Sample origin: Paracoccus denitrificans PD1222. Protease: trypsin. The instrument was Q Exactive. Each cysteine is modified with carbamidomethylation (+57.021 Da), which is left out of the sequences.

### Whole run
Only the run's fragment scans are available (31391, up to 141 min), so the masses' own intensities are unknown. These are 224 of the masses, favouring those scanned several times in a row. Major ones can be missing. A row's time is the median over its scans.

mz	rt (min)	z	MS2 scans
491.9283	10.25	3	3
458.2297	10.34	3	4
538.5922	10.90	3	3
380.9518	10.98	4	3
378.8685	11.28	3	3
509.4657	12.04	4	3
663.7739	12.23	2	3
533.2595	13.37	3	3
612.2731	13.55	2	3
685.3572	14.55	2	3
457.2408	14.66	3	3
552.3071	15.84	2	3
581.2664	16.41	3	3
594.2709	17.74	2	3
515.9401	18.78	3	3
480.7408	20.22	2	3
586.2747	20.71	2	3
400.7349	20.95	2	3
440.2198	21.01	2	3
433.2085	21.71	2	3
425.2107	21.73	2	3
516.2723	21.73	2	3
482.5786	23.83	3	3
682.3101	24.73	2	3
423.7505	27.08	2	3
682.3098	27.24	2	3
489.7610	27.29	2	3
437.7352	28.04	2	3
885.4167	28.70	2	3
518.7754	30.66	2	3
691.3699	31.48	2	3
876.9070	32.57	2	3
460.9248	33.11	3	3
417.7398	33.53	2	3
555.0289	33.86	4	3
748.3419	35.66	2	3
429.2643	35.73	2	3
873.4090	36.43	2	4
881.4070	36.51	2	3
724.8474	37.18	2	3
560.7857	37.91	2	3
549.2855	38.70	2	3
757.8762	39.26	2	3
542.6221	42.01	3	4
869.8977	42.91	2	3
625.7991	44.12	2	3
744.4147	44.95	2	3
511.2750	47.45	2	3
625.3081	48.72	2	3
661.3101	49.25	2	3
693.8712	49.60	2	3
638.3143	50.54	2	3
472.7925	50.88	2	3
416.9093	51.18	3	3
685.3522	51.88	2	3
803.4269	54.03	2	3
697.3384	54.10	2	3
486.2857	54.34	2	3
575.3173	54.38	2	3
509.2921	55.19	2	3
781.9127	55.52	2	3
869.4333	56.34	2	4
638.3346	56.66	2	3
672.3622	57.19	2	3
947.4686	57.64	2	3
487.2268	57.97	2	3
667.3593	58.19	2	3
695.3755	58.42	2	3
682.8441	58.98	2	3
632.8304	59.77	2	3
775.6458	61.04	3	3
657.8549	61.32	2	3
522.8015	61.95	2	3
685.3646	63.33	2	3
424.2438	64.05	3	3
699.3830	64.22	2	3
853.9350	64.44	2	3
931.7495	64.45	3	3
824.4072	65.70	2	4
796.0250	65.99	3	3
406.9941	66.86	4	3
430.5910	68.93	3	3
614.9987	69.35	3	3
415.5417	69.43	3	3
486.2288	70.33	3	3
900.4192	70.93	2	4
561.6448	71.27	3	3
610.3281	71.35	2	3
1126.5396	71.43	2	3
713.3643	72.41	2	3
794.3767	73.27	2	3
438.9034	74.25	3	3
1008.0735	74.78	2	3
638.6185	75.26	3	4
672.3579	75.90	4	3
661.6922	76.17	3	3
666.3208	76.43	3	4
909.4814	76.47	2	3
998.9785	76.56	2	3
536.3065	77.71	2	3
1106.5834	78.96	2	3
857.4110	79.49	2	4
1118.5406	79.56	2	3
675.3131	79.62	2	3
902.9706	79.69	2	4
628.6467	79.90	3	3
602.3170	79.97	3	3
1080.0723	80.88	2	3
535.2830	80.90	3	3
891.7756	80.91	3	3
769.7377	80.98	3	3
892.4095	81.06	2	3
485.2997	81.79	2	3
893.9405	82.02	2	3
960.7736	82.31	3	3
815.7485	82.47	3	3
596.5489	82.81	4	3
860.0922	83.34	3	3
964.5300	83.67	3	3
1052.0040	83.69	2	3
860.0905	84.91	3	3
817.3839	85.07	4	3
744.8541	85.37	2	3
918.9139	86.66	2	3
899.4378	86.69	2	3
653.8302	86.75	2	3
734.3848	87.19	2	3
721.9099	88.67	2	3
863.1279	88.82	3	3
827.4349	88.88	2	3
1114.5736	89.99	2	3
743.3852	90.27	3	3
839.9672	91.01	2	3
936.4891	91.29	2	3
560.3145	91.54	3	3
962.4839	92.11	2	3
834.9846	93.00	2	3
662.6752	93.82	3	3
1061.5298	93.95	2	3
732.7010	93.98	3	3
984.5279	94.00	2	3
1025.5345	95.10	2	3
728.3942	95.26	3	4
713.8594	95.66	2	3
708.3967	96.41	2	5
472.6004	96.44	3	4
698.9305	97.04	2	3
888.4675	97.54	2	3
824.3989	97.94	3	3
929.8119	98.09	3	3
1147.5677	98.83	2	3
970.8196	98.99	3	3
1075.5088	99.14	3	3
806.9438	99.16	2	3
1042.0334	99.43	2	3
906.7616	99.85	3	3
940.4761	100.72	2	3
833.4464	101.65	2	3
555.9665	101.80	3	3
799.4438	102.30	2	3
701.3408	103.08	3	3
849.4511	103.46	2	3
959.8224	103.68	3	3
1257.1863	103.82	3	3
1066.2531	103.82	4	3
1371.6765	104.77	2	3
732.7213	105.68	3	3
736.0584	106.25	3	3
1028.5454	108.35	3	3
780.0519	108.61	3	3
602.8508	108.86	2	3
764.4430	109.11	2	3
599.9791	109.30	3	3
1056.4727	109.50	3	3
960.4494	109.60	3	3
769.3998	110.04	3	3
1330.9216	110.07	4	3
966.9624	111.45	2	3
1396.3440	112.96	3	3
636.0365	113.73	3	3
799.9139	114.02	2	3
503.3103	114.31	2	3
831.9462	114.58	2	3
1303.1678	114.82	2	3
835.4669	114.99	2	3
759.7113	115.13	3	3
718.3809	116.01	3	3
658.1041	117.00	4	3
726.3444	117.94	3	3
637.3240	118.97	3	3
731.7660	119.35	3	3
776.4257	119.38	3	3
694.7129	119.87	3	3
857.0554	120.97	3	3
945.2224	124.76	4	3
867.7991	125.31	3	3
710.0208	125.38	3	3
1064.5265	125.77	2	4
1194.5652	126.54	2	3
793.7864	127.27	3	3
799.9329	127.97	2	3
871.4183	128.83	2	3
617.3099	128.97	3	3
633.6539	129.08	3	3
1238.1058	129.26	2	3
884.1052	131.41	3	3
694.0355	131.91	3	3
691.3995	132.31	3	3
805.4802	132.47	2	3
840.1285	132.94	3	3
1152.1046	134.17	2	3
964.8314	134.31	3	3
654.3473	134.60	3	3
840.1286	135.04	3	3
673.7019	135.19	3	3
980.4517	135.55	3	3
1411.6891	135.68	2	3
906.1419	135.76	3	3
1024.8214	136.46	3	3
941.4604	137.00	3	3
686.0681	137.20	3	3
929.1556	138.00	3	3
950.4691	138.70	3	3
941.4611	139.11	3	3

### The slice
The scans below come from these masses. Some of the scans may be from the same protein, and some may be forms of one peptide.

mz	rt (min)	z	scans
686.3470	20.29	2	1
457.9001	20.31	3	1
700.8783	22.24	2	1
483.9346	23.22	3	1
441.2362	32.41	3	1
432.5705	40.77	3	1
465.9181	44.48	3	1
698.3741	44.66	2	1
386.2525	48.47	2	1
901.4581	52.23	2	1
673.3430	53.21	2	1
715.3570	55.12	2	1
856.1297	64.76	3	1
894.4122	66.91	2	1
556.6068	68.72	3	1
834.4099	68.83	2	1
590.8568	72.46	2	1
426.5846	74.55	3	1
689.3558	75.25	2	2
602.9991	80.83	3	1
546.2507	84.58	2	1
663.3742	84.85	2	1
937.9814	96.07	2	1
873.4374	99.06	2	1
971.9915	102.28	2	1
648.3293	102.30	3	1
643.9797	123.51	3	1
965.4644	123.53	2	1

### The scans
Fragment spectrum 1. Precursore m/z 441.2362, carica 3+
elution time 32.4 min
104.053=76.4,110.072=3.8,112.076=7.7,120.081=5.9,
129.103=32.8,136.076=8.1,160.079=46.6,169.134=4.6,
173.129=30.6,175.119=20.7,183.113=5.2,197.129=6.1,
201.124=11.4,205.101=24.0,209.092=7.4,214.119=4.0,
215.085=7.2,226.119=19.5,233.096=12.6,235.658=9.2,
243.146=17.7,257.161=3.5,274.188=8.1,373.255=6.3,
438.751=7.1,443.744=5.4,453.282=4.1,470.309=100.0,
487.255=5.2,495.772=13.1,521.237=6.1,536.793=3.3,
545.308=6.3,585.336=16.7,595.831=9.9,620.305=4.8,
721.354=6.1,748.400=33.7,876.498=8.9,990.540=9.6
Assignments:
  104.053 imm M
  136.076 imm Y
  169.134 PV-CO internal
  173.129 TV-CO internal
  175.119 y1
  183.113 TV-H2O internal
  197.129 PV internal
  201.124 TV internal
  205.101 a2
  214.119 VN internal
  215.085 b2-H2O
  233.096 b2
  235.658 y4^2+
  243.146 NK internal
  257.161 y2-NH3
  274.188 y2
  373.255 y3
  438.751 y7^2+
  453.282 y4-NH3
  470.309 y4
  487.255 y8-NH3^2+
  495.772 y8^2+
  521.237 NKYD internal
  536.793 y9-NH3^2+
  545.308 y9^2+
  585.336 y5
  595.831 y10^2+
  748.400 y6
  876.498 y7
  990.540 y8
Likeliest peptide: MTVNKYDPVVR
P(correct): 0.99
Protein: Large ribosomal subunit protein bL33 (rpmG, A1BA12)

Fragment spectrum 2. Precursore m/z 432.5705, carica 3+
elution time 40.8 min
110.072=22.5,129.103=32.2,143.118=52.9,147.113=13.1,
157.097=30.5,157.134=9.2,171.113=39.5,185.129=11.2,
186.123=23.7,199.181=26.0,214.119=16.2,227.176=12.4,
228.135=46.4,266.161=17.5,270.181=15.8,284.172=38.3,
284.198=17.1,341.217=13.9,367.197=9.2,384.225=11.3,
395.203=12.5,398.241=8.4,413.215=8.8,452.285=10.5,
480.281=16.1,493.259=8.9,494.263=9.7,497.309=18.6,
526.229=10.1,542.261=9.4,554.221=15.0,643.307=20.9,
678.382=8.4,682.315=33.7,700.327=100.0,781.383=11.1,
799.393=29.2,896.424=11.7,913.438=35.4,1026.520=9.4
Assignments:
  110.072 imm H
  129.103 a2
  143.118 GL-CO internal
  147.113 y1
  157.097 b2
  171.113 GL internal
  186.123 NV-CO internal
  199.181 LL-CO internal
  214.119 NV internal
  227.176 LL internal
  228.135 LN internal
  266.161 y2-H2O
  270.181 b3
  284.172 y2
  284.198 GLL internal
  341.217 LLN internal
  384.225 LNVG internal
  395.203 y3-H2O
  398.241 GLLN internal
  413.215 y3
  480.281 b5-NH3
  497.309 b5
  542.261 y4
  643.307 y5
  682.315 y6-H2O
  700.327 y6
  781.383 y7-H2O
  799.393 y7
  913.438 y8
  1026.520 y9
Likeliest peptide: VGLLNVGTEEHK
P(correct): 0.99
Protein: Phosphate acyltransferase (plsX, A1B363)

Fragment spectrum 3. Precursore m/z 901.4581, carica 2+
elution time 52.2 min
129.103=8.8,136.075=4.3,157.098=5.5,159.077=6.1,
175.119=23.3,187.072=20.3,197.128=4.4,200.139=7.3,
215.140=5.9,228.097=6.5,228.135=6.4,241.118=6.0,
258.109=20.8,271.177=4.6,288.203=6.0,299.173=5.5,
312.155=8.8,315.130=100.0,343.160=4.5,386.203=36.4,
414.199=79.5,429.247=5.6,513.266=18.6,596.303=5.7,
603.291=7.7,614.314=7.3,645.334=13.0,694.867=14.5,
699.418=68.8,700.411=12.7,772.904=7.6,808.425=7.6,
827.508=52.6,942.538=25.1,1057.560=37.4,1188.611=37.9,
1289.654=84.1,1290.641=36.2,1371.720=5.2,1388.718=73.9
Assignments:
  129.103 GV-CO internal
  157.098 GV internal
  159.077 a2
  175.119 y1
  187.072 b2
  200.139 QV-CO internal
  228.135 QV internal
  258.109 b3
  271.177 y2-NH3
  288.203 y2
  299.173 AAGV internal
  315.130 b4
  386.203 a5
  414.199 b5
  513.266 b6
  596.303 b7-H2O
  614.314 b7
  645.334 y11^2+
  694.867 y12^2+
  699.418 y6
  772.904 y14^2+
  808.425 y15^2+
  827.508 y7
  942.538 y8
  1057.560 y9
  1188.611 y10
  1289.654 y11
  1388.718 y12
Likeliest peptide: DAAGVVTMDDKPSQVLR
P(correct): 0.99
Protein: Phosphate acyltransferase (plsX, A1B363)

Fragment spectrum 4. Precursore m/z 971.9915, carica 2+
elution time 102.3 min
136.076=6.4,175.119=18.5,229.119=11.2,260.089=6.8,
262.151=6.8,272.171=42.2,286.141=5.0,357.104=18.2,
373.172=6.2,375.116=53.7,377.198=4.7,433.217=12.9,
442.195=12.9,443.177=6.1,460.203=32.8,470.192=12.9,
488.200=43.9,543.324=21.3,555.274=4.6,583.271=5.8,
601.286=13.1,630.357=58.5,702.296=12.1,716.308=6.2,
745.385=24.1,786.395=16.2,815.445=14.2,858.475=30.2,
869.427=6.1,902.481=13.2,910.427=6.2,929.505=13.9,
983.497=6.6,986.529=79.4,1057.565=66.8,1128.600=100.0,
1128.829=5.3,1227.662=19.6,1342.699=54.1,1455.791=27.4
Assignments:
  175.119 y1
  229.119 DI internal
  260.089 b3
  286.141 DVA internal
  357.104 b4-H2O
  373.172 GSDI internal
  375.116 b4
  460.203 a5
  470.192 b5-H2O
  488.200 b5
  543.324 y5
  583.271 b6-H2O
  601.286 b6
  630.357 y6
  716.308 b7
  745.385 y7
  858.475 y8
  929.505 y9
  986.529 y10
  1057.565 y11
  1128.600 y12
  1227.662 y13
  1342.699 y14
  1455.791 y15
Likeliest peptide: DGSDIIDVAAGAIDSPTGLR
P(correct): 0.99
Protein: Glutathione-dependent formaldehyde-activating, GFA (Pden_2806, A1B5U6)

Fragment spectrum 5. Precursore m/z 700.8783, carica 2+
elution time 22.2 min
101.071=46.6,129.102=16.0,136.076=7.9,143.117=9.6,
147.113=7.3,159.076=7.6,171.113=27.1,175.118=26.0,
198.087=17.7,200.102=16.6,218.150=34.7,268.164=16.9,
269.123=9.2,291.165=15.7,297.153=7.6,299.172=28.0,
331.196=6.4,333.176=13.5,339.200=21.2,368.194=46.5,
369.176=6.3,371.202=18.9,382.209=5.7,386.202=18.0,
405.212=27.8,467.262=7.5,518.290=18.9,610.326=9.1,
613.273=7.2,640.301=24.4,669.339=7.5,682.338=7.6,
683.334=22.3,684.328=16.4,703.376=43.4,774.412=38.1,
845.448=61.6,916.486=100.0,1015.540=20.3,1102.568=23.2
Assignments:
  101.071 imm Q
  129.102 y1-H2O
  143.117 a2
  147.113 y1
  171.113 b2
  200.102 AQ internal
  291.165 y3
  299.172 b3
  368.194 b4-H2O
  369.176 b4-NH3
  386.202 b4
  405.212 y4
  467.262 b5-H2O
  518.290 y5
  610.326 b7-NH3
  703.376 y7
  774.412 y8
  845.448 y9
  916.486 y10
  1015.540 y11
  1102.568 y12
Likeliest peptide: VAQSVAAAGQINGSK
P(correct): 0.99
Protein: Phosphate acyltransferase (plsX, A1B363)

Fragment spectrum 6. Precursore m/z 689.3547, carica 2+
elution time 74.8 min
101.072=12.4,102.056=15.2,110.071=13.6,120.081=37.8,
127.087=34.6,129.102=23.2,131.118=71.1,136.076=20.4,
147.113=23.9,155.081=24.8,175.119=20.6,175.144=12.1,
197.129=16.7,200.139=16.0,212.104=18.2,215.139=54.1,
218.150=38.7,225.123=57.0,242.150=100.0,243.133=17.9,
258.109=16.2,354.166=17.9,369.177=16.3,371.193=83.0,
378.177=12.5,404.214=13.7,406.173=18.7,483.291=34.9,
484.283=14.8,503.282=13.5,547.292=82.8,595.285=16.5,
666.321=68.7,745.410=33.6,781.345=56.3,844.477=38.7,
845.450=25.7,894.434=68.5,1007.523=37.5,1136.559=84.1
Assignments:
  101.072 imm Q
  102.056 imm E
  120.081 imm F
  215.139 EI-CO internal
  225.123 b2-NH3
  242.150 b2
  243.133 EI internal
  258.109 QE internal
  354.166 b3-NH3
  371.193 b3
  595.285 y5
  666.321 y6
  781.345 y7
  894.434 y8
  1007.523 y9
  1136.559 y10
Likeliest peptide: LQEILDATFGRD
P(correct): 0.99
Protein: GAF domain-containing protein (Pden_2807, A1B5U7)

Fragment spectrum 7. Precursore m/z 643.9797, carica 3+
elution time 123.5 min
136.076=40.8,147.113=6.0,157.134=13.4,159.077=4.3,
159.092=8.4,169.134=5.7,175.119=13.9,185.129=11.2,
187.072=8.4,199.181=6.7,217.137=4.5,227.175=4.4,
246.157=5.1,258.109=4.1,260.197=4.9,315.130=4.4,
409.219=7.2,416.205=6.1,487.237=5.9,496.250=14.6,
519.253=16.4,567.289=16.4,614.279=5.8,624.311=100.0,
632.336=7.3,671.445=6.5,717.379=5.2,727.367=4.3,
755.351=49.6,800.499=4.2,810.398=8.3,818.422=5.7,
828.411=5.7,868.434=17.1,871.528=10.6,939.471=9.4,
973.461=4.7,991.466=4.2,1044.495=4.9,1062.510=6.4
Assignments:
  136.076 imm Y
  157.134 AL-CO internal
  159.077 a2
  175.119 y1
  185.129 AL internal
  187.072 b2
  199.181 LL-CO internal
  227.175 LL internal
  246.157 y2
  258.109 b3
  315.130 DAQ internal
  409.219 y3
  496.250 y4
  567.289 y5
  614.279 b6
  624.311 y6
  727.367 b7
  755.351 y7
  810.398 b8-H2O
  828.411 b8
  868.434 y8
  939.471 y9
  973.461 b9-H2O
  991.466 b9
  1044.495 b10-H2O
  1062.510 b10
Likeliest peptide: ADAQDLLTYALMGASYAR
P(correct): 0.90
Protein: Phosphate acyltransferase (plsX, A1B363)

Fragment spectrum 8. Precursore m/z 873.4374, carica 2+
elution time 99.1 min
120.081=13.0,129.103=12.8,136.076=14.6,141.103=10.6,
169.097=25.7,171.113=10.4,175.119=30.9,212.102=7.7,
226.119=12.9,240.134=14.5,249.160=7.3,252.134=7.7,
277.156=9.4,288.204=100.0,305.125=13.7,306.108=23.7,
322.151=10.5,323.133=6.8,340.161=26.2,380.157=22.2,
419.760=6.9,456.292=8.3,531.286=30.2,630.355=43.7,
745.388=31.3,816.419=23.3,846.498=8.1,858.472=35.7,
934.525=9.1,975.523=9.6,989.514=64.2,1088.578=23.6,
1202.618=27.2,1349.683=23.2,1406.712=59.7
Assignments:
  120.081 imm F
  175.119 y1
  212.102 b2
  226.119 PQ internal
  288.204 y2
  322.151 b3-H2O
  323.133 b3-NH3
  340.161 b3
  380.157 b4-NH3
  531.286 y5
  630.355 y6
  745.388 y7
  816.419 y15^2+
  858.472 y8
  989.514 y9
  1088.578 y10
  1202.618 y11
  1349.683 y12
  1406.712 y13
Likeliest peptide: NPQGFNVMLDVGADIR
P(correct): 0.99
Protein: Phosphate acyltransferase (plsX, A1B363)

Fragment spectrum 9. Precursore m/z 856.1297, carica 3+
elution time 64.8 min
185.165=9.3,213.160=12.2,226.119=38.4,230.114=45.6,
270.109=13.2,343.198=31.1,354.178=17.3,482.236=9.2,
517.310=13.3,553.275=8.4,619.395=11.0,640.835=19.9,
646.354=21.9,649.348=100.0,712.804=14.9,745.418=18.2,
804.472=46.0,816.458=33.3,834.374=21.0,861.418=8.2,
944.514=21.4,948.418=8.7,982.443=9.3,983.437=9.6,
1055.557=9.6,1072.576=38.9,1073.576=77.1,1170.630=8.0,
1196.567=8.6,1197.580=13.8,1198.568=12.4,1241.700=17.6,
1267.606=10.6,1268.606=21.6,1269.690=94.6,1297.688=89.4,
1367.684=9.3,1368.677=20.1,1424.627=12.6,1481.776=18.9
Assignments:
  185.165 a2
  213.160 b2
  226.119 QP internal
  270.109 PGD internal
  343.198 SLAA internal
  354.178 PQQ internal
  482.236 PQQQ internal
  517.310 y5
  553.275 PQQQA internal
  619.395 b6
  640.835 y12-NH3^2+
  646.354 y6
  649.348 y12^2+
  745.418 y7
  804.472 b8
  816.458 y8
  944.514 y9
  1055.557 b11-H2O
  1072.576 y10
  1073.576 b11
  1170.630 b12
  1241.700 a13
  1269.690 b13
  1297.688 y12
Likeliest peptide: VLVVAHGQPGDPVPQQQAVESLAAR
P(correct): 0.99
Protein: Cobalamin (Vitamin B12) biosynthesis CbiX protein (Pden_2332, A1B4H9)

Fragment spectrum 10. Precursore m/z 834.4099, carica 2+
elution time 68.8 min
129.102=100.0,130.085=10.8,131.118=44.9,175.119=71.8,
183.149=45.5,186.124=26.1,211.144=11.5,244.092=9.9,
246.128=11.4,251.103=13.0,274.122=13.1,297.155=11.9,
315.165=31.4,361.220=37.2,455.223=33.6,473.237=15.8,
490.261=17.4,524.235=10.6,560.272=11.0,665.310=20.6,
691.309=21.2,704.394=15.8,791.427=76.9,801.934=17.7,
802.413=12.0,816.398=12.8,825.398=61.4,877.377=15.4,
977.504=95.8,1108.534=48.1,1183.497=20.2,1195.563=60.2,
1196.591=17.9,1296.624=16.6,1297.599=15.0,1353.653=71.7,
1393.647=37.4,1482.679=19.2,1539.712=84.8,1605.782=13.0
Assignments:
  175.119 y1
  186.124 b2
  244.092 GEG internal
  297.155 b3-H2O
  315.165 b3
  361.220 y3
  455.223 b5-H2O
  473.237 b5
  490.261 y4
  524.235 b10-H2O^2+
  560.272 b6
  691.309 b7
  704.394 y6
  791.427 y7
  825.398 prec-H2O^2+
  877.377 b8
  977.504 y8
  1108.534 y9
  1195.563 y10
  1296.624 y11
  1353.653 y12
  1482.679 y13
  1539.712 y14
Likeliest peptide: KGEGTSMWSTLESVR
P(correct): 0.99
Protein: Phosphate acyltransferase (plsX, A1B363)

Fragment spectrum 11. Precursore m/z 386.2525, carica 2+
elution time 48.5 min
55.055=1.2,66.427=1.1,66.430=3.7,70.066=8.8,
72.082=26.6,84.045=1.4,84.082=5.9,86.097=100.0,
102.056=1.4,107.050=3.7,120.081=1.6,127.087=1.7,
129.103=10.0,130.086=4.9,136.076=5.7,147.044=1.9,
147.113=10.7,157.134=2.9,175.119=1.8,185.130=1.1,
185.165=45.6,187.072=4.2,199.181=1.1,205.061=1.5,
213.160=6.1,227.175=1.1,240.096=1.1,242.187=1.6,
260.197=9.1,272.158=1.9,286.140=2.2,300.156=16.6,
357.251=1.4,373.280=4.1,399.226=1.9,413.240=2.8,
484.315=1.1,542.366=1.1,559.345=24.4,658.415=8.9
Assignments:
  72.082 imm V
  84.045 imm E-H2O
  84.082 imm K-NH3
  86.097 imm L/I
  102.056 imm E
  129.103 y1-H2O
  130.086 y1-NH3
  147.113 y1
  185.165 a2
  187.072 GE internal
  199.181 LL-CO internal
  213.160 b2
  227.175 LL internal
  242.187 a3
  260.197 y2
  286.140 VGE internal
  300.156 GEL internal
  373.280 y3
  399.226 b4
  413.240 GELL internal
  484.315 y4-H2O
  559.345 y5
  658.415 y6
Likeliest peptide: LVGELLK
P(correct): 0.99
Protein: Phosphate acyltransferase (plsX, A1B363)

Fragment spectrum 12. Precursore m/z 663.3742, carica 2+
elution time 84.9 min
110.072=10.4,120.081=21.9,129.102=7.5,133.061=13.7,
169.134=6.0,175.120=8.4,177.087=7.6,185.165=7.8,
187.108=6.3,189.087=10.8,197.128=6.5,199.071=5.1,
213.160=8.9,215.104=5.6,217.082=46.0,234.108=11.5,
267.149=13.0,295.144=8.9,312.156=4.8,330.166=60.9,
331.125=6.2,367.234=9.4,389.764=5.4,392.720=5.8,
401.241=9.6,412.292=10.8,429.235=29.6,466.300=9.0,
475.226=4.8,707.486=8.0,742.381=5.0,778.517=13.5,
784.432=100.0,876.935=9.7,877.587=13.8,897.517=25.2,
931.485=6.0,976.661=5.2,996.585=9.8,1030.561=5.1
Assignments:
  169.134 PV-CO internal
  175.120 y1
  185.165 LV-CO internal
  189.087 a2
  197.128 PV internal
  199.071 b2-H2O
  213.160 LV internal
  217.082 b2
  312.156 b3-H2O
  330.166 b3
  367.234 PVIG internal
  392.720 y8^2+
  401.241 a4
  429.235 b4
  475.226 y5
  784.432 y8
  897.517 y9
  996.585 y10
Likeliest peptide: SELVIPVIGGGER
P(correct): 0.99
Protein: GAF domain-containing protein (Pden_2807, A1B5U7)

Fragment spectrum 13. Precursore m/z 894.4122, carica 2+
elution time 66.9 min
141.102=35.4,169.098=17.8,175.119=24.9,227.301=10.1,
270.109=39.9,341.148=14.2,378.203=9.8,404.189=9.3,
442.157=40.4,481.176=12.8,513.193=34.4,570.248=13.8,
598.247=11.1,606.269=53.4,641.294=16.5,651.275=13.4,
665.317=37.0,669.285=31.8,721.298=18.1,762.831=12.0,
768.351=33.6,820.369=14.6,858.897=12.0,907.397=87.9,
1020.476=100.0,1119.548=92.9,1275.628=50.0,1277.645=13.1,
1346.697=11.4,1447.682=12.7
Assignments:
  141.102 a2
  169.098 b2
  175.119 y1
  270.109 PGD internal
  341.148 b4
  404.189 y4
  442.157 PGDGD internal
  513.193 b6
  606.269 y6
  641.294 a8
  651.275 b8-H2O
  669.285 b8
  721.298 y7
  768.351 b9
  820.369 y8
  858.897 y18^2+
  907.397 y9
  1020.476 y10
  1119.548 y11
  1275.628 y13
  1447.682 y15
Likeliest peptide: APGDGDGVVISVDAMGGDR
P(correct): 0.99
Protein: Phosphate acyltransferase (plsX, A1B363)

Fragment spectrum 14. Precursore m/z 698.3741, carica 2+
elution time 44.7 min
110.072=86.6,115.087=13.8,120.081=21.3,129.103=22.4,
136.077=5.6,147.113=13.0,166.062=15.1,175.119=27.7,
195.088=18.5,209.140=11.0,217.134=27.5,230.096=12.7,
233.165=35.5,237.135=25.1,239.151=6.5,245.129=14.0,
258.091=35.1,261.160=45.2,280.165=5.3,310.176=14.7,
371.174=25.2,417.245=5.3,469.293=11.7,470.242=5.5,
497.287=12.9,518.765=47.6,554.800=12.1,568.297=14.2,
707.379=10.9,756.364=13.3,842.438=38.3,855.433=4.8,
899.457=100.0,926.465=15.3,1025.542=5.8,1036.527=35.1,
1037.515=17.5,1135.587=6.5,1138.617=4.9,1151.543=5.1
Assignments:
  110.072 imm H
  120.081 imm F
  175.119 y1
  195.088 HG internal
  209.140 VH-CO internal
  233.165 a2
  237.135 VH internal
  261.160 b2
  417.245 y3
  469.293 a4
  497.287 b4
  518.765 y9^2+
  568.297 y10^2+
  842.438 y7
  899.457 y8
  1036.527 y9
  1135.587 y10
Likeliest peptide: FIVHGPQAELER
P(correct): 0.99
Protein: Phosphate acyltransferase (plsX, A1B363)

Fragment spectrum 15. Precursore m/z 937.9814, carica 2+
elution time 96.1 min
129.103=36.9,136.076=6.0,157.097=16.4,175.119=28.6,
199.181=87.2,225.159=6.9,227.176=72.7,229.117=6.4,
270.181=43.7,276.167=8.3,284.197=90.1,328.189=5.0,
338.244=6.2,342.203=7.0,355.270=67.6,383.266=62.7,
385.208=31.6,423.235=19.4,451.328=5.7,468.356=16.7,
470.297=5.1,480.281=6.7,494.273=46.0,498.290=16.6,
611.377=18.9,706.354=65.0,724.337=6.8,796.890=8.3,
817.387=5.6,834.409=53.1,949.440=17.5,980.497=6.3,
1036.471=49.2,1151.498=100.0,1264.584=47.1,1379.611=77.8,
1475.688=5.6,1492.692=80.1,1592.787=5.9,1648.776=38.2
Assignments:
  129.103 GV-CO internal
  157.097 GV internal
  175.119 y1
  199.181 a2
  227.176 b2
  229.117 LD internal
  270.181 IGV internal
  276.167 y2
  284.197 b3
  328.189 VLD internal
  342.203 LDI internal
  355.270 a4
  383.266 b4
  385.208 GVLD internal
  423.235 y3
  494.273 y4
  611.377 b6
  706.354 y6
  817.387 y7-NH3
  834.409 y7
  949.440 y8
  1036.471 y9
  1151.498 y10
  1264.584 y11
  1379.611 y12
  1492.692 y13
  1648.776 y15
Likeliest peptide: LIGVLDIDSDQPDAFTR
P(correct): 0.99
Protein: GAF domain-containing protein (Pden_2807, A1B5U7)

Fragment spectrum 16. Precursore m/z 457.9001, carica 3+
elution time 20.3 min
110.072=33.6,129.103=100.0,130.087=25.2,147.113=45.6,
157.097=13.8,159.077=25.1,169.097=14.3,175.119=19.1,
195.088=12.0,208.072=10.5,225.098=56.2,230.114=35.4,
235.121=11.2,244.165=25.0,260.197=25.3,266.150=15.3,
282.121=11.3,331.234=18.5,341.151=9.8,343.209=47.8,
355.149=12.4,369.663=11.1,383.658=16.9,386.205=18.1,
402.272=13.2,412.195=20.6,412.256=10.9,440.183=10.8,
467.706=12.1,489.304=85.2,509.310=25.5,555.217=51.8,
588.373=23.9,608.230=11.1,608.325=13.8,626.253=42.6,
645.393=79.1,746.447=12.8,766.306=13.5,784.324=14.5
Assignments:
  110.072 imm H
  129.103 y1-H2O
  130.087 y1-NH3
  147.113 y1
  157.097 GV internal
  159.077 SA internal
  195.088 HG internal
  225.098 b2
  230.114 ATG internal
  260.197 y2
  282.121 b3
  331.234 y3
  355.149 b8-H2O^2+
  383.658 b9-H2O^2+
  402.272 y4
  489.304 y5
  555.217 b6
  588.373 y6
  626.253 b7
  645.393 y7
  746.447 y8
  766.306 b9-H2O
  784.324 b9
Likeliest peptide: SHGSADATGVSAAIK
P(correct): 0.99
Protein: Phosphate acyltransferase (plsX, A1B363)

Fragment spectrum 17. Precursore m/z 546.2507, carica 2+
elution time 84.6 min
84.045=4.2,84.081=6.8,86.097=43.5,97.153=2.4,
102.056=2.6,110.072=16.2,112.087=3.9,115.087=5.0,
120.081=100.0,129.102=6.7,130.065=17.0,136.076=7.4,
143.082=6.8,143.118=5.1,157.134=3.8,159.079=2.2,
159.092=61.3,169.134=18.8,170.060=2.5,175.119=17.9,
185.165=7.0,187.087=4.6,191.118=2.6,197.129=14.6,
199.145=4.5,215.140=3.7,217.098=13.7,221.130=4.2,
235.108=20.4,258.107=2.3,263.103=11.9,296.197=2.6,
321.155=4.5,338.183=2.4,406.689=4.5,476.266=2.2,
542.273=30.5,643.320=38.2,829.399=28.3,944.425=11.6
Assignments:
  112.087 imm R-NH3
  120.081 imm F
  136.076 imm Y
  159.092 imm W
  175.119 y1
  235.108 a2
  263.103 b2
  321.155 y2-NH3
  338.183 y2
  406.689 y6-NH3^2+
  542.273 y4
  643.320 y5
  829.399 y6
  944.425 y7
Likeliest peptide: FDWTGFYR
P(correct): 0.99
Protein: GAF domain-containing protein (Pden_2807, A1B5U7)

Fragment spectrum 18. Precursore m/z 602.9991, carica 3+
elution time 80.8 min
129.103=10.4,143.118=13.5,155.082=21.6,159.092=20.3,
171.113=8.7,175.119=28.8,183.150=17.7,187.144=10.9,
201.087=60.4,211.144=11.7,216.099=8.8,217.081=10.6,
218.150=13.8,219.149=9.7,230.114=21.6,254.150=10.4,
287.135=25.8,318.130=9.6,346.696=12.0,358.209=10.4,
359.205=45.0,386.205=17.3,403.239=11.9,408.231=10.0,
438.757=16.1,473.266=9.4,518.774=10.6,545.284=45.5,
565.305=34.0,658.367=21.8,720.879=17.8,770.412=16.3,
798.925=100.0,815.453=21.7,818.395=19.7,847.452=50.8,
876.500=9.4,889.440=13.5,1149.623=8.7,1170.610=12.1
Assignments:
  155.082 PG internal
  159.092 imm W
  175.119 y1
  183.150 a2
  211.144 b2
  254.150 PGV internal
  359.205 y3
  403.239 b8^2+
  545.284 y4
  565.305 y15^3+
  658.367 y5
  720.879 y12^2+
  770.412 y13^2+
  798.925 y14^2+
  818.395 y6
  847.452 y15^2+
  889.440 y7
  1149.623 b11
  1170.610 y10
Likeliest peptide: LPGVNRPAIACLWPSR
P(correct): 0.99
Protein: Phosphate acyltransferase (plsX, A1B363)

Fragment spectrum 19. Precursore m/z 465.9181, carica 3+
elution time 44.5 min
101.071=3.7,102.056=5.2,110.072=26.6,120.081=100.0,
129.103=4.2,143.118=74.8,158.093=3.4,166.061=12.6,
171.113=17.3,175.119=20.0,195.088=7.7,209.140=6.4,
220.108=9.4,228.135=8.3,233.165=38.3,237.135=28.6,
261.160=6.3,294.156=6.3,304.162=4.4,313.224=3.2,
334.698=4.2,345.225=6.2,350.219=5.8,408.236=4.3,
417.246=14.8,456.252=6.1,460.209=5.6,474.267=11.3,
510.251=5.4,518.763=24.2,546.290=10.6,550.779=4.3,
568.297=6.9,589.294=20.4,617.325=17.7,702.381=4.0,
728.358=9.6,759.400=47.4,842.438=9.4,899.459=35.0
Same neutral mass as scan 14, at another charge and at about the same time. Recurring here: that scan's b2, y1, y3, y7, y8, y9^2+ and y10^2+.
Assignments:
  101.071 imm Q
  102.056 imm E
  110.072 imm H
  120.081 imm F
  158.093 y1-NH3
  175.119 y1
  195.088 HG internal
  209.140 VH-CO internal
  233.165 a2
  237.135 VH internal
  261.160 b2
  294.156 VHG internal
  304.162 y2
  350.219 IVH internal
  417.246 y3
  510.251 y9-NH3^2+
  518.763 y9^2+
  546.290 y4
  568.297 y10^2+
  617.325 y5
  728.358 y6-NH3
  842.438 y7
  899.459 y8
Likeliest peptide: FIVHGPQAELER
P(correct): 0.99
Protein: Phosphate acyltransferase (plsX, A1B363)
Probable second peptide in the scan: GIGIDEGLR [z=2] - b2 171.113, b3 228.135, y3 345.225, y4 474.267, y5 589.294, y6 702.381, y7 759.400

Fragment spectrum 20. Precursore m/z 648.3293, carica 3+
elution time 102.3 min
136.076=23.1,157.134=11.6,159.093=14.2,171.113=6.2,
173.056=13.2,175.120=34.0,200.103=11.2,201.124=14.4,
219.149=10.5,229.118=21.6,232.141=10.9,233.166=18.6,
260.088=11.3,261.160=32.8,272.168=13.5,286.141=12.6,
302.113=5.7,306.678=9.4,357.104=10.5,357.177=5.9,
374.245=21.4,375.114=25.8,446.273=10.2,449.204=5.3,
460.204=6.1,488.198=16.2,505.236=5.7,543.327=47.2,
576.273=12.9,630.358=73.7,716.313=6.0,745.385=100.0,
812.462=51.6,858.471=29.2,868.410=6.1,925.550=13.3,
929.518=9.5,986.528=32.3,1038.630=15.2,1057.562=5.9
The same neutral mass as scan 4, in a different charge state and at about the same time. Recurring here: that scan's y1, y5, y6, y7, y8, y9, y10 and y11.
Assignments:
  171.113 VA internal
  173.056 b2
  175.120 y1
  200.103 AAG internal
  201.124 DI-CO internal
  229.118 DI internal
  260.088 b3
  272.168 y5^2+
  286.141 DVA internal
  306.678 y6-H2O^2+
  357.104 b4-H2O
  357.177 DVAA internal
  375.114 b4
  446.273 y4
  460.204 a5
  488.198 b5
  543.327 y5
  630.358 y6
  716.313 b7
  745.385 y7
  858.471 y8
  868.410 b9-H2O
  929.518 y9
  986.528 y10
  1057.562 y11
Likeliest peptide: DGSDIIDVAAGAIDSPTGLR
P(correct): 0.99
Protein: Glutathione-dependent formaldehyde-activating, GFA (Pden_2806, A1B5U6)

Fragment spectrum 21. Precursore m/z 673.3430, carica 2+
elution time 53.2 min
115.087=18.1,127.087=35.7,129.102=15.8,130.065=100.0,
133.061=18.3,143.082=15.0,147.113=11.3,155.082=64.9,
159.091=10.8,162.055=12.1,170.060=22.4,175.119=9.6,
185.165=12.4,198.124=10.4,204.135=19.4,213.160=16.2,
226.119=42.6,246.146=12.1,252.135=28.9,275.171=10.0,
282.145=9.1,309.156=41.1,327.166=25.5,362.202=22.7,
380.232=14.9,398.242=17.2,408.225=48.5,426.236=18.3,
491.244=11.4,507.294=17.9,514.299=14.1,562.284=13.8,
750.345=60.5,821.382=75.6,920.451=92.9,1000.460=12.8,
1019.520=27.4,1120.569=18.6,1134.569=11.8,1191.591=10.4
Assignments:
  127.087 a2
  129.102 y1-H2O
  147.113 y1
  155.082 b2
  198.124 a3
  204.135 y2
  226.119 b3
  275.171 y3
  309.156 b4-H2O
  327.166 b4
  362.202 y4
  398.242 a5
  408.225 b5-H2O
  426.236 b5
  491.244 y5
  507.294 b6-H2O
  562.284 y6
  750.345 y8
  821.382 y9
  920.451 y10
  1019.520 y11
  1120.569 y12
Likeliest peptide: GPATVVAGMAESAGK
P(correct): 0.99
Protein: Phosphate acyltransferase (plsX, A1B363)

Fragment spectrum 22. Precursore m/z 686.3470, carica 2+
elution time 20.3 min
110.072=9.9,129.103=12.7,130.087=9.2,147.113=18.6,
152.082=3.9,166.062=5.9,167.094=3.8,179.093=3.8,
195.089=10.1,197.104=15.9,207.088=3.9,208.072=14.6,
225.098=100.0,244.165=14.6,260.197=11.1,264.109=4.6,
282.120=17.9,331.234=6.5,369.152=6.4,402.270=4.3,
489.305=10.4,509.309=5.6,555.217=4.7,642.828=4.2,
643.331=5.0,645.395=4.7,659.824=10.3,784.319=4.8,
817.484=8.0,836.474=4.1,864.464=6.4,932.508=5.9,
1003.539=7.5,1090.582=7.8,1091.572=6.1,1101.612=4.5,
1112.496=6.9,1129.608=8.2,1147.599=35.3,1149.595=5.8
Same neutral mass as scan 16, at another charge and at about the same time. Shared peaks include scan 16's b6, b9, y1, y2, y3, y4, y5 and y7.
Assignments:
  110.072 imm H
  129.103 y1-H2O
  130.087 y1-NH3
  147.113 y1
  167.094 HG-CO internal
  195.089 HG internal
  197.104 a2
  207.088 b2-H2O
  225.098 b2
  260.197 y2
  264.109 b3-H2O
  282.120 b3
  331.234 y3
  369.152 b4
  402.270 y4
  489.305 y5
  555.217 b6
  642.828 y14^2+
  643.331 y14^2+ isotope
  645.395 y7
  784.319 b9
  817.484 y9
  932.508 y10
  1003.539 y11
  1090.582 y12
  1112.496 b13
  1147.599 y13
Likeliest peptide: SHGSADATGVSAAIK
P(correct): 0.99
Protein: Phosphate acyltransferase (plsX, A1B363)

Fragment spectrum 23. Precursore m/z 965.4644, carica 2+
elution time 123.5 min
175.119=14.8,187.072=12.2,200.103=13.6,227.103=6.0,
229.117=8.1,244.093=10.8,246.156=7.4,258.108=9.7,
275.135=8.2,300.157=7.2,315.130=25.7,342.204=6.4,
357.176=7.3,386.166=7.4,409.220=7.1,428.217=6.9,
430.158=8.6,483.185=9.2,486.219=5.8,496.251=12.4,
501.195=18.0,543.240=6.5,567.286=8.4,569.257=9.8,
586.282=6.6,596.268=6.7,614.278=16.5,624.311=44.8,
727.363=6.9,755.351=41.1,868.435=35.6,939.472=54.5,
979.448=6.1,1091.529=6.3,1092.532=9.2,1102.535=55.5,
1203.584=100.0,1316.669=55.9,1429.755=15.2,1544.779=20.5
The same neutral mass as scan 7, in a different charge state and at about the same time. Shared peaks include scan 7's y2, y3, y4, y5, y6, y7, y8 and y9.
Assignments:
  175.119 y1
  187.072 b2
  200.103 AQ internal
  229.117 DL internal
  244.093 QD internal
  246.156 y2
  258.108 b3
  315.130 DAQ internal
  342.204 DLL internal
  357.176 QDL internal
  386.166 b4
  409.220 y3
  428.217 AQDL internal
  430.158 DAQD internal
  483.185 b5-H2O
  496.251 y4
  501.195 b5
  567.286 y5
  586.282 a6
  596.268 b6-H2O
  614.278 b6
  624.311 y6
  727.363 b7
  755.351 y7
  868.435 y8
  939.472 y9
  1102.535 y10
  1203.584 y11
  1316.669 y12
  1429.755 y13
  1544.779 y14
Likeliest peptide: ADAQDLLTYALMGASYAR
P(correct): 0.90
Protein: Phosphate acyltransferase (plsX, A1B363)

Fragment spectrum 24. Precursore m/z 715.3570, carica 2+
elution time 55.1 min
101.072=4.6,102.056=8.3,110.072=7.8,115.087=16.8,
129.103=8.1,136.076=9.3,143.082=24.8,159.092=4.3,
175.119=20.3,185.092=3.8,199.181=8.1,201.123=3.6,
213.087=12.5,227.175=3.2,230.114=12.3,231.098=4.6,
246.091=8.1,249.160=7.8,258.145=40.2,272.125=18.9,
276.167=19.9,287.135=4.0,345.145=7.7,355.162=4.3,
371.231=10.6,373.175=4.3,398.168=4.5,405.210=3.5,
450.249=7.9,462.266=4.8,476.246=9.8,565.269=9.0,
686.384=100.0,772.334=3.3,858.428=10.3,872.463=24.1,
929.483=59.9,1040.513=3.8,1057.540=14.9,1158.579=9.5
Assignments:
  101.072 imm Q
  102.056 imm E
  115.087 a2
  143.082 b2
  159.092 imm W
  175.119 y1
  213.087 ET-H2O internal
  230.114 TQ internal
  231.098 ET internal
  272.125 b3
  276.167 y2
  287.135 TQG internal
  355.162 b4-H2O
  373.175 b4
  405.210 y3
  476.246 y4
  686.384 y6
  872.463 y7
  929.483 y8
  1040.513 y9-NH3
  1057.540 y9
  1158.579 y10
Likeliest peptide: AAETQGWPLAETR
P(correct): 0.99
Protein: Cobalamin (Vitamin B12) biosynthesis CbiX protein (Pden_2332, A1B4H9)

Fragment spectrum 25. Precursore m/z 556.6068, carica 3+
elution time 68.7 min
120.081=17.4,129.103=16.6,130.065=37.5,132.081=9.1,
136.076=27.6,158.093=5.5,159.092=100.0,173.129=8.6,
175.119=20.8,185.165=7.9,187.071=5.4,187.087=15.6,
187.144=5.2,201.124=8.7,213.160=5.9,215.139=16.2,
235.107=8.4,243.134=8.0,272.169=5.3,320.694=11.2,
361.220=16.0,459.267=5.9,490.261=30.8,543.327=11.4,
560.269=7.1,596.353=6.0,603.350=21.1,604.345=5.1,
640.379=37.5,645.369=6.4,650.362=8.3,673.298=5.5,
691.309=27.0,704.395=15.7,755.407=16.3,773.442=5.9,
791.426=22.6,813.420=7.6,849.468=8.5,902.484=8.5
Same neutral mass as scan 10, in a different charge state and at about the same time. Shared peaks include that scan's b6, b7, y1, y3, y4, y6 and y7.
Assignments:
  158.093 y1-NH3
  159.092 imm W
  175.119 y1
  187.071 GE internal
  187.144 TL-CO internal
  215.139 TL internal
  243.134 LE internal
  361.220 y3
  490.261 y4
  560.269 b6
  603.350 y5
  673.298 b7-H2O
  691.309 b7
  704.395 y6
  791.426 y7
Likeliest peptide: KGEGTSMWSTLESVR
P(correct): 0.99
Protein: Phosphate acyltransferase (plsX, A1B363)

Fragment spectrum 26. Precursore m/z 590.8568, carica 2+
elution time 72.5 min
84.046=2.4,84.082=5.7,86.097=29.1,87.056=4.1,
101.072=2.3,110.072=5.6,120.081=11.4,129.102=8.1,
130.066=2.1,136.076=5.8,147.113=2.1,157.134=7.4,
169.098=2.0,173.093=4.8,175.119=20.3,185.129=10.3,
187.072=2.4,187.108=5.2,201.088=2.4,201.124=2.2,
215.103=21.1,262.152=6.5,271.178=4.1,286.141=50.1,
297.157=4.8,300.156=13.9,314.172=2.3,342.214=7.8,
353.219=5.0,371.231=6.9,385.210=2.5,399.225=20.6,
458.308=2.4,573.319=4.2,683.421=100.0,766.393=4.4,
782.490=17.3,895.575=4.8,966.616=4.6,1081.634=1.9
Assignments:
  84.046 imm Q-NH3
  86.097 imm L/I
  101.072 imm Q
  157.134 AL-CO internal
  175.119 y1
  185.129 AL internal
  187.072 DA internal
  187.108 a2
  215.103 b2
  286.141 b3
  297.157 PQA internal
  300.156 DAL internal
  342.214 y6^2+
  371.231 a4
  399.225 b4
  458.308 y4
  683.421 y6
  782.490 y7
  895.575 y8
  966.616 y9
  1081.634 y10
Likeliest peptide: VDALVPQALVR
P(correct): 0.99
Protein: Cobalamin (Vitamin B12) biosynthesis CbiX protein (Pden_2332, A1B4H9)

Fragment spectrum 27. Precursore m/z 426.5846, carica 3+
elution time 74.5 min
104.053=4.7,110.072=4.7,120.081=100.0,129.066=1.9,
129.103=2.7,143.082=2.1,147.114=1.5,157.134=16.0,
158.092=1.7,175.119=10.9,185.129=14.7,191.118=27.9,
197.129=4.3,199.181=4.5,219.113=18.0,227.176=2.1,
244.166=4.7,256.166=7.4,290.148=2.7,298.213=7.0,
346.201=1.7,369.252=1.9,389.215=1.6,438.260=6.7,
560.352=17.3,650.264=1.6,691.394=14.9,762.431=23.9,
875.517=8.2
Assignments:
  104.053 imm M
  120.081 imm F
  143.082 AA internal
  157.134 AL-CO internal
  158.092 y1-NH3
  175.119 y1
  185.129 AL internal
  191.118 a2
  199.181 LL-CO internal
  219.113 b2
  227.176 LL internal
  256.166 AAL internal
  290.148 b3
  298.213 ALL internal
  346.201 y6^2+
  369.252 AALL internal
  438.260 y8^2+
  560.352 y5
  691.394 y6
  762.431 y7
  875.517 y8
Likeliest peptide: FAALLAMGSLKR
P(correct): 0.99
Protein: Phosphate acyltransferase (plsX, A1B363)

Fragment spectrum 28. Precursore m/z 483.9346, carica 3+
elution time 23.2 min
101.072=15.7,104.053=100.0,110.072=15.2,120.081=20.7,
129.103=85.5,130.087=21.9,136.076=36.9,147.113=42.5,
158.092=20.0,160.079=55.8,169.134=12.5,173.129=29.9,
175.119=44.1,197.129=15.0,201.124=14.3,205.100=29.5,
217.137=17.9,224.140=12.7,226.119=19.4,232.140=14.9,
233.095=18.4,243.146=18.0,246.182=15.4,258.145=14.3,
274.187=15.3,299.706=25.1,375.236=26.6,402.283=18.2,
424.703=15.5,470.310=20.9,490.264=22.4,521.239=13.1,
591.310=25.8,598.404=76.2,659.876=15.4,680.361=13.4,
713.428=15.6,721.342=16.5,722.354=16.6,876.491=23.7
Compared with scan 1, this peptide measures about 128.10 Da heavier. The peaks in common include that scan's b2. Moved by the same mass, divided by the ion's charge: scan 1's y2 to 402.283 (y3 here), y4 to 598.404 (y5 here), y4^2+ to 299.706 (y5^2+ here), y5 to 713.428 (y6 here), y6 to 876.491 (y7 here).
Assignments:
  104.053 imm M
  129.103 y1-H2O
  130.087 y1-NH3
  136.076 imm Y
  147.113 y1
  169.134 PV-CO internal
  173.129 TV-CO internal
  197.129 PV internal
  201.124 TV internal
  205.100 a2
  233.095 b2
  243.146 NK internal
  299.706 y5^2+
  402.283 y3
  598.404 y5
  659.876 y11^2+
  713.428 y6
  876.491 y7
Likeliest peptide: MTVNKYDPVVRK
P(correct): 0.99
Protein: Large ribosomal subunit protein bL33 (rpmG, A1BA12)

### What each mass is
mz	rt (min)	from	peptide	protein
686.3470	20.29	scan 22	SHGSADATGVSAAIK	plsX
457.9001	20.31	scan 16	SHGSADATGVSAAIK	plsX
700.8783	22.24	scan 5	VAQSVAAAGQINGSK	plsX
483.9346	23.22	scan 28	MTVNKYDPVVRK	rpmG
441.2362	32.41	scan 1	MTVNKYDPVVR	rpmG
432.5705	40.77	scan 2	VGLLNVGTEEHK	plsX
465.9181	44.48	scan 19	FIVHGPQAELER	plsX
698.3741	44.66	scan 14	FIVHGPQAELER	plsX
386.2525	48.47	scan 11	LVGELLK	plsX
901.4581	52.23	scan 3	DAAGVVTMDDKPSQVLR	plsX
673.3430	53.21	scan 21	GPATVVAGMAESAGK	plsX
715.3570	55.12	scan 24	AAETQGWPLAETR	Cobalamin (Vitamin B12) biosynthesis CbiX protein (A1B4H9)
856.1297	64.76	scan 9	VLVVAHGQPGDPVPQQQAVESLAAR	Cobalamin (Vitamin B12) biosynthesis CbiX protein (A1B4H9)
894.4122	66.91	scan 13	APGDGDGVVISVDAMGGDR	plsX
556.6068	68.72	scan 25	KGEGTSMWSTLESVR	plsX
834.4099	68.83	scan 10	KGEGTSMWSTLESVR	plsX
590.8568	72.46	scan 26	VDALVPQALVR	Cobalamin (Vitamin B12) biosynthesis CbiX protein (A1B4H9)
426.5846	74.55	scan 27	FAALLAMGSLKR	plsX
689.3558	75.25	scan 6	LQEILDATFGRD	GAF domain-containing protein (A1B5U7)
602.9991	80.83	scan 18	LPGVNRPAIACLWPSR	plsX
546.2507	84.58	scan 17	FDWTGFYR	GAF domain-containing protein (A1B5U7)
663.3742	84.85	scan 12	SELVIPVIGGGER	GAF domain-containing protein (A1B5U7)
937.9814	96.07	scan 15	LIGVLDIDSDQPDAFTR	GAF domain-containing protein (A1B5U7)
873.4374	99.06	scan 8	NPQGFNVMLDVGADIR	plsX
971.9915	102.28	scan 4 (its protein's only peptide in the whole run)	DGSDIIDVAAGAIDSPTGLR	Glutathione-dependent formaldehyde-activating, GFA (A1B5U6) (rests on one peptide)
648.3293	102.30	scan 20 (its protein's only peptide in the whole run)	DGSDIIDVAAGAIDSPTGLR	Glutathione-dependent formaldehyde-activating, GFA (A1B5U6) (rests on one peptide)
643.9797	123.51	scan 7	ADAQDLLTYALMGASYAR	plsX
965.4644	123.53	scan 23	ADAQDLLTYALMGASYAR	plsX

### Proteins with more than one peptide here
- Scans 1 and 28: 2 peptides of Large ribosomal subunit protein bL33 (rpmG, A1BA12). These scans cover residues 34-45 of its 55 residues.
- Scans 2, 3, 5, 7, 8, 10, 11, 13, 14, 16, 18, 19, 21, 22, 23, 25 and 27: 13 peptides of Phosphate acyltransferase (plsX, A1B363). These scans cover residues 12-45, 51-62, 78-109, 136-185, 195-206, 266-272, 283-294, 319-333 and 351-365 of its 370 residues.
- Scans 6, 12, 15 and 17: 4 peptides of GAF domain-containing protein (Pden_2807, A1B5U7). These scans cover residues 39-46, 104-133 and 139-150 of its 150 residues.
- Scans 9, 24 and 26: 3 peptides of Cobalamin (Vitamin B12) biosynthesis CbiX protein (Pden_2332, A1B4H9). These scans cover residues 4-39 and 108-120 of its 230 residues.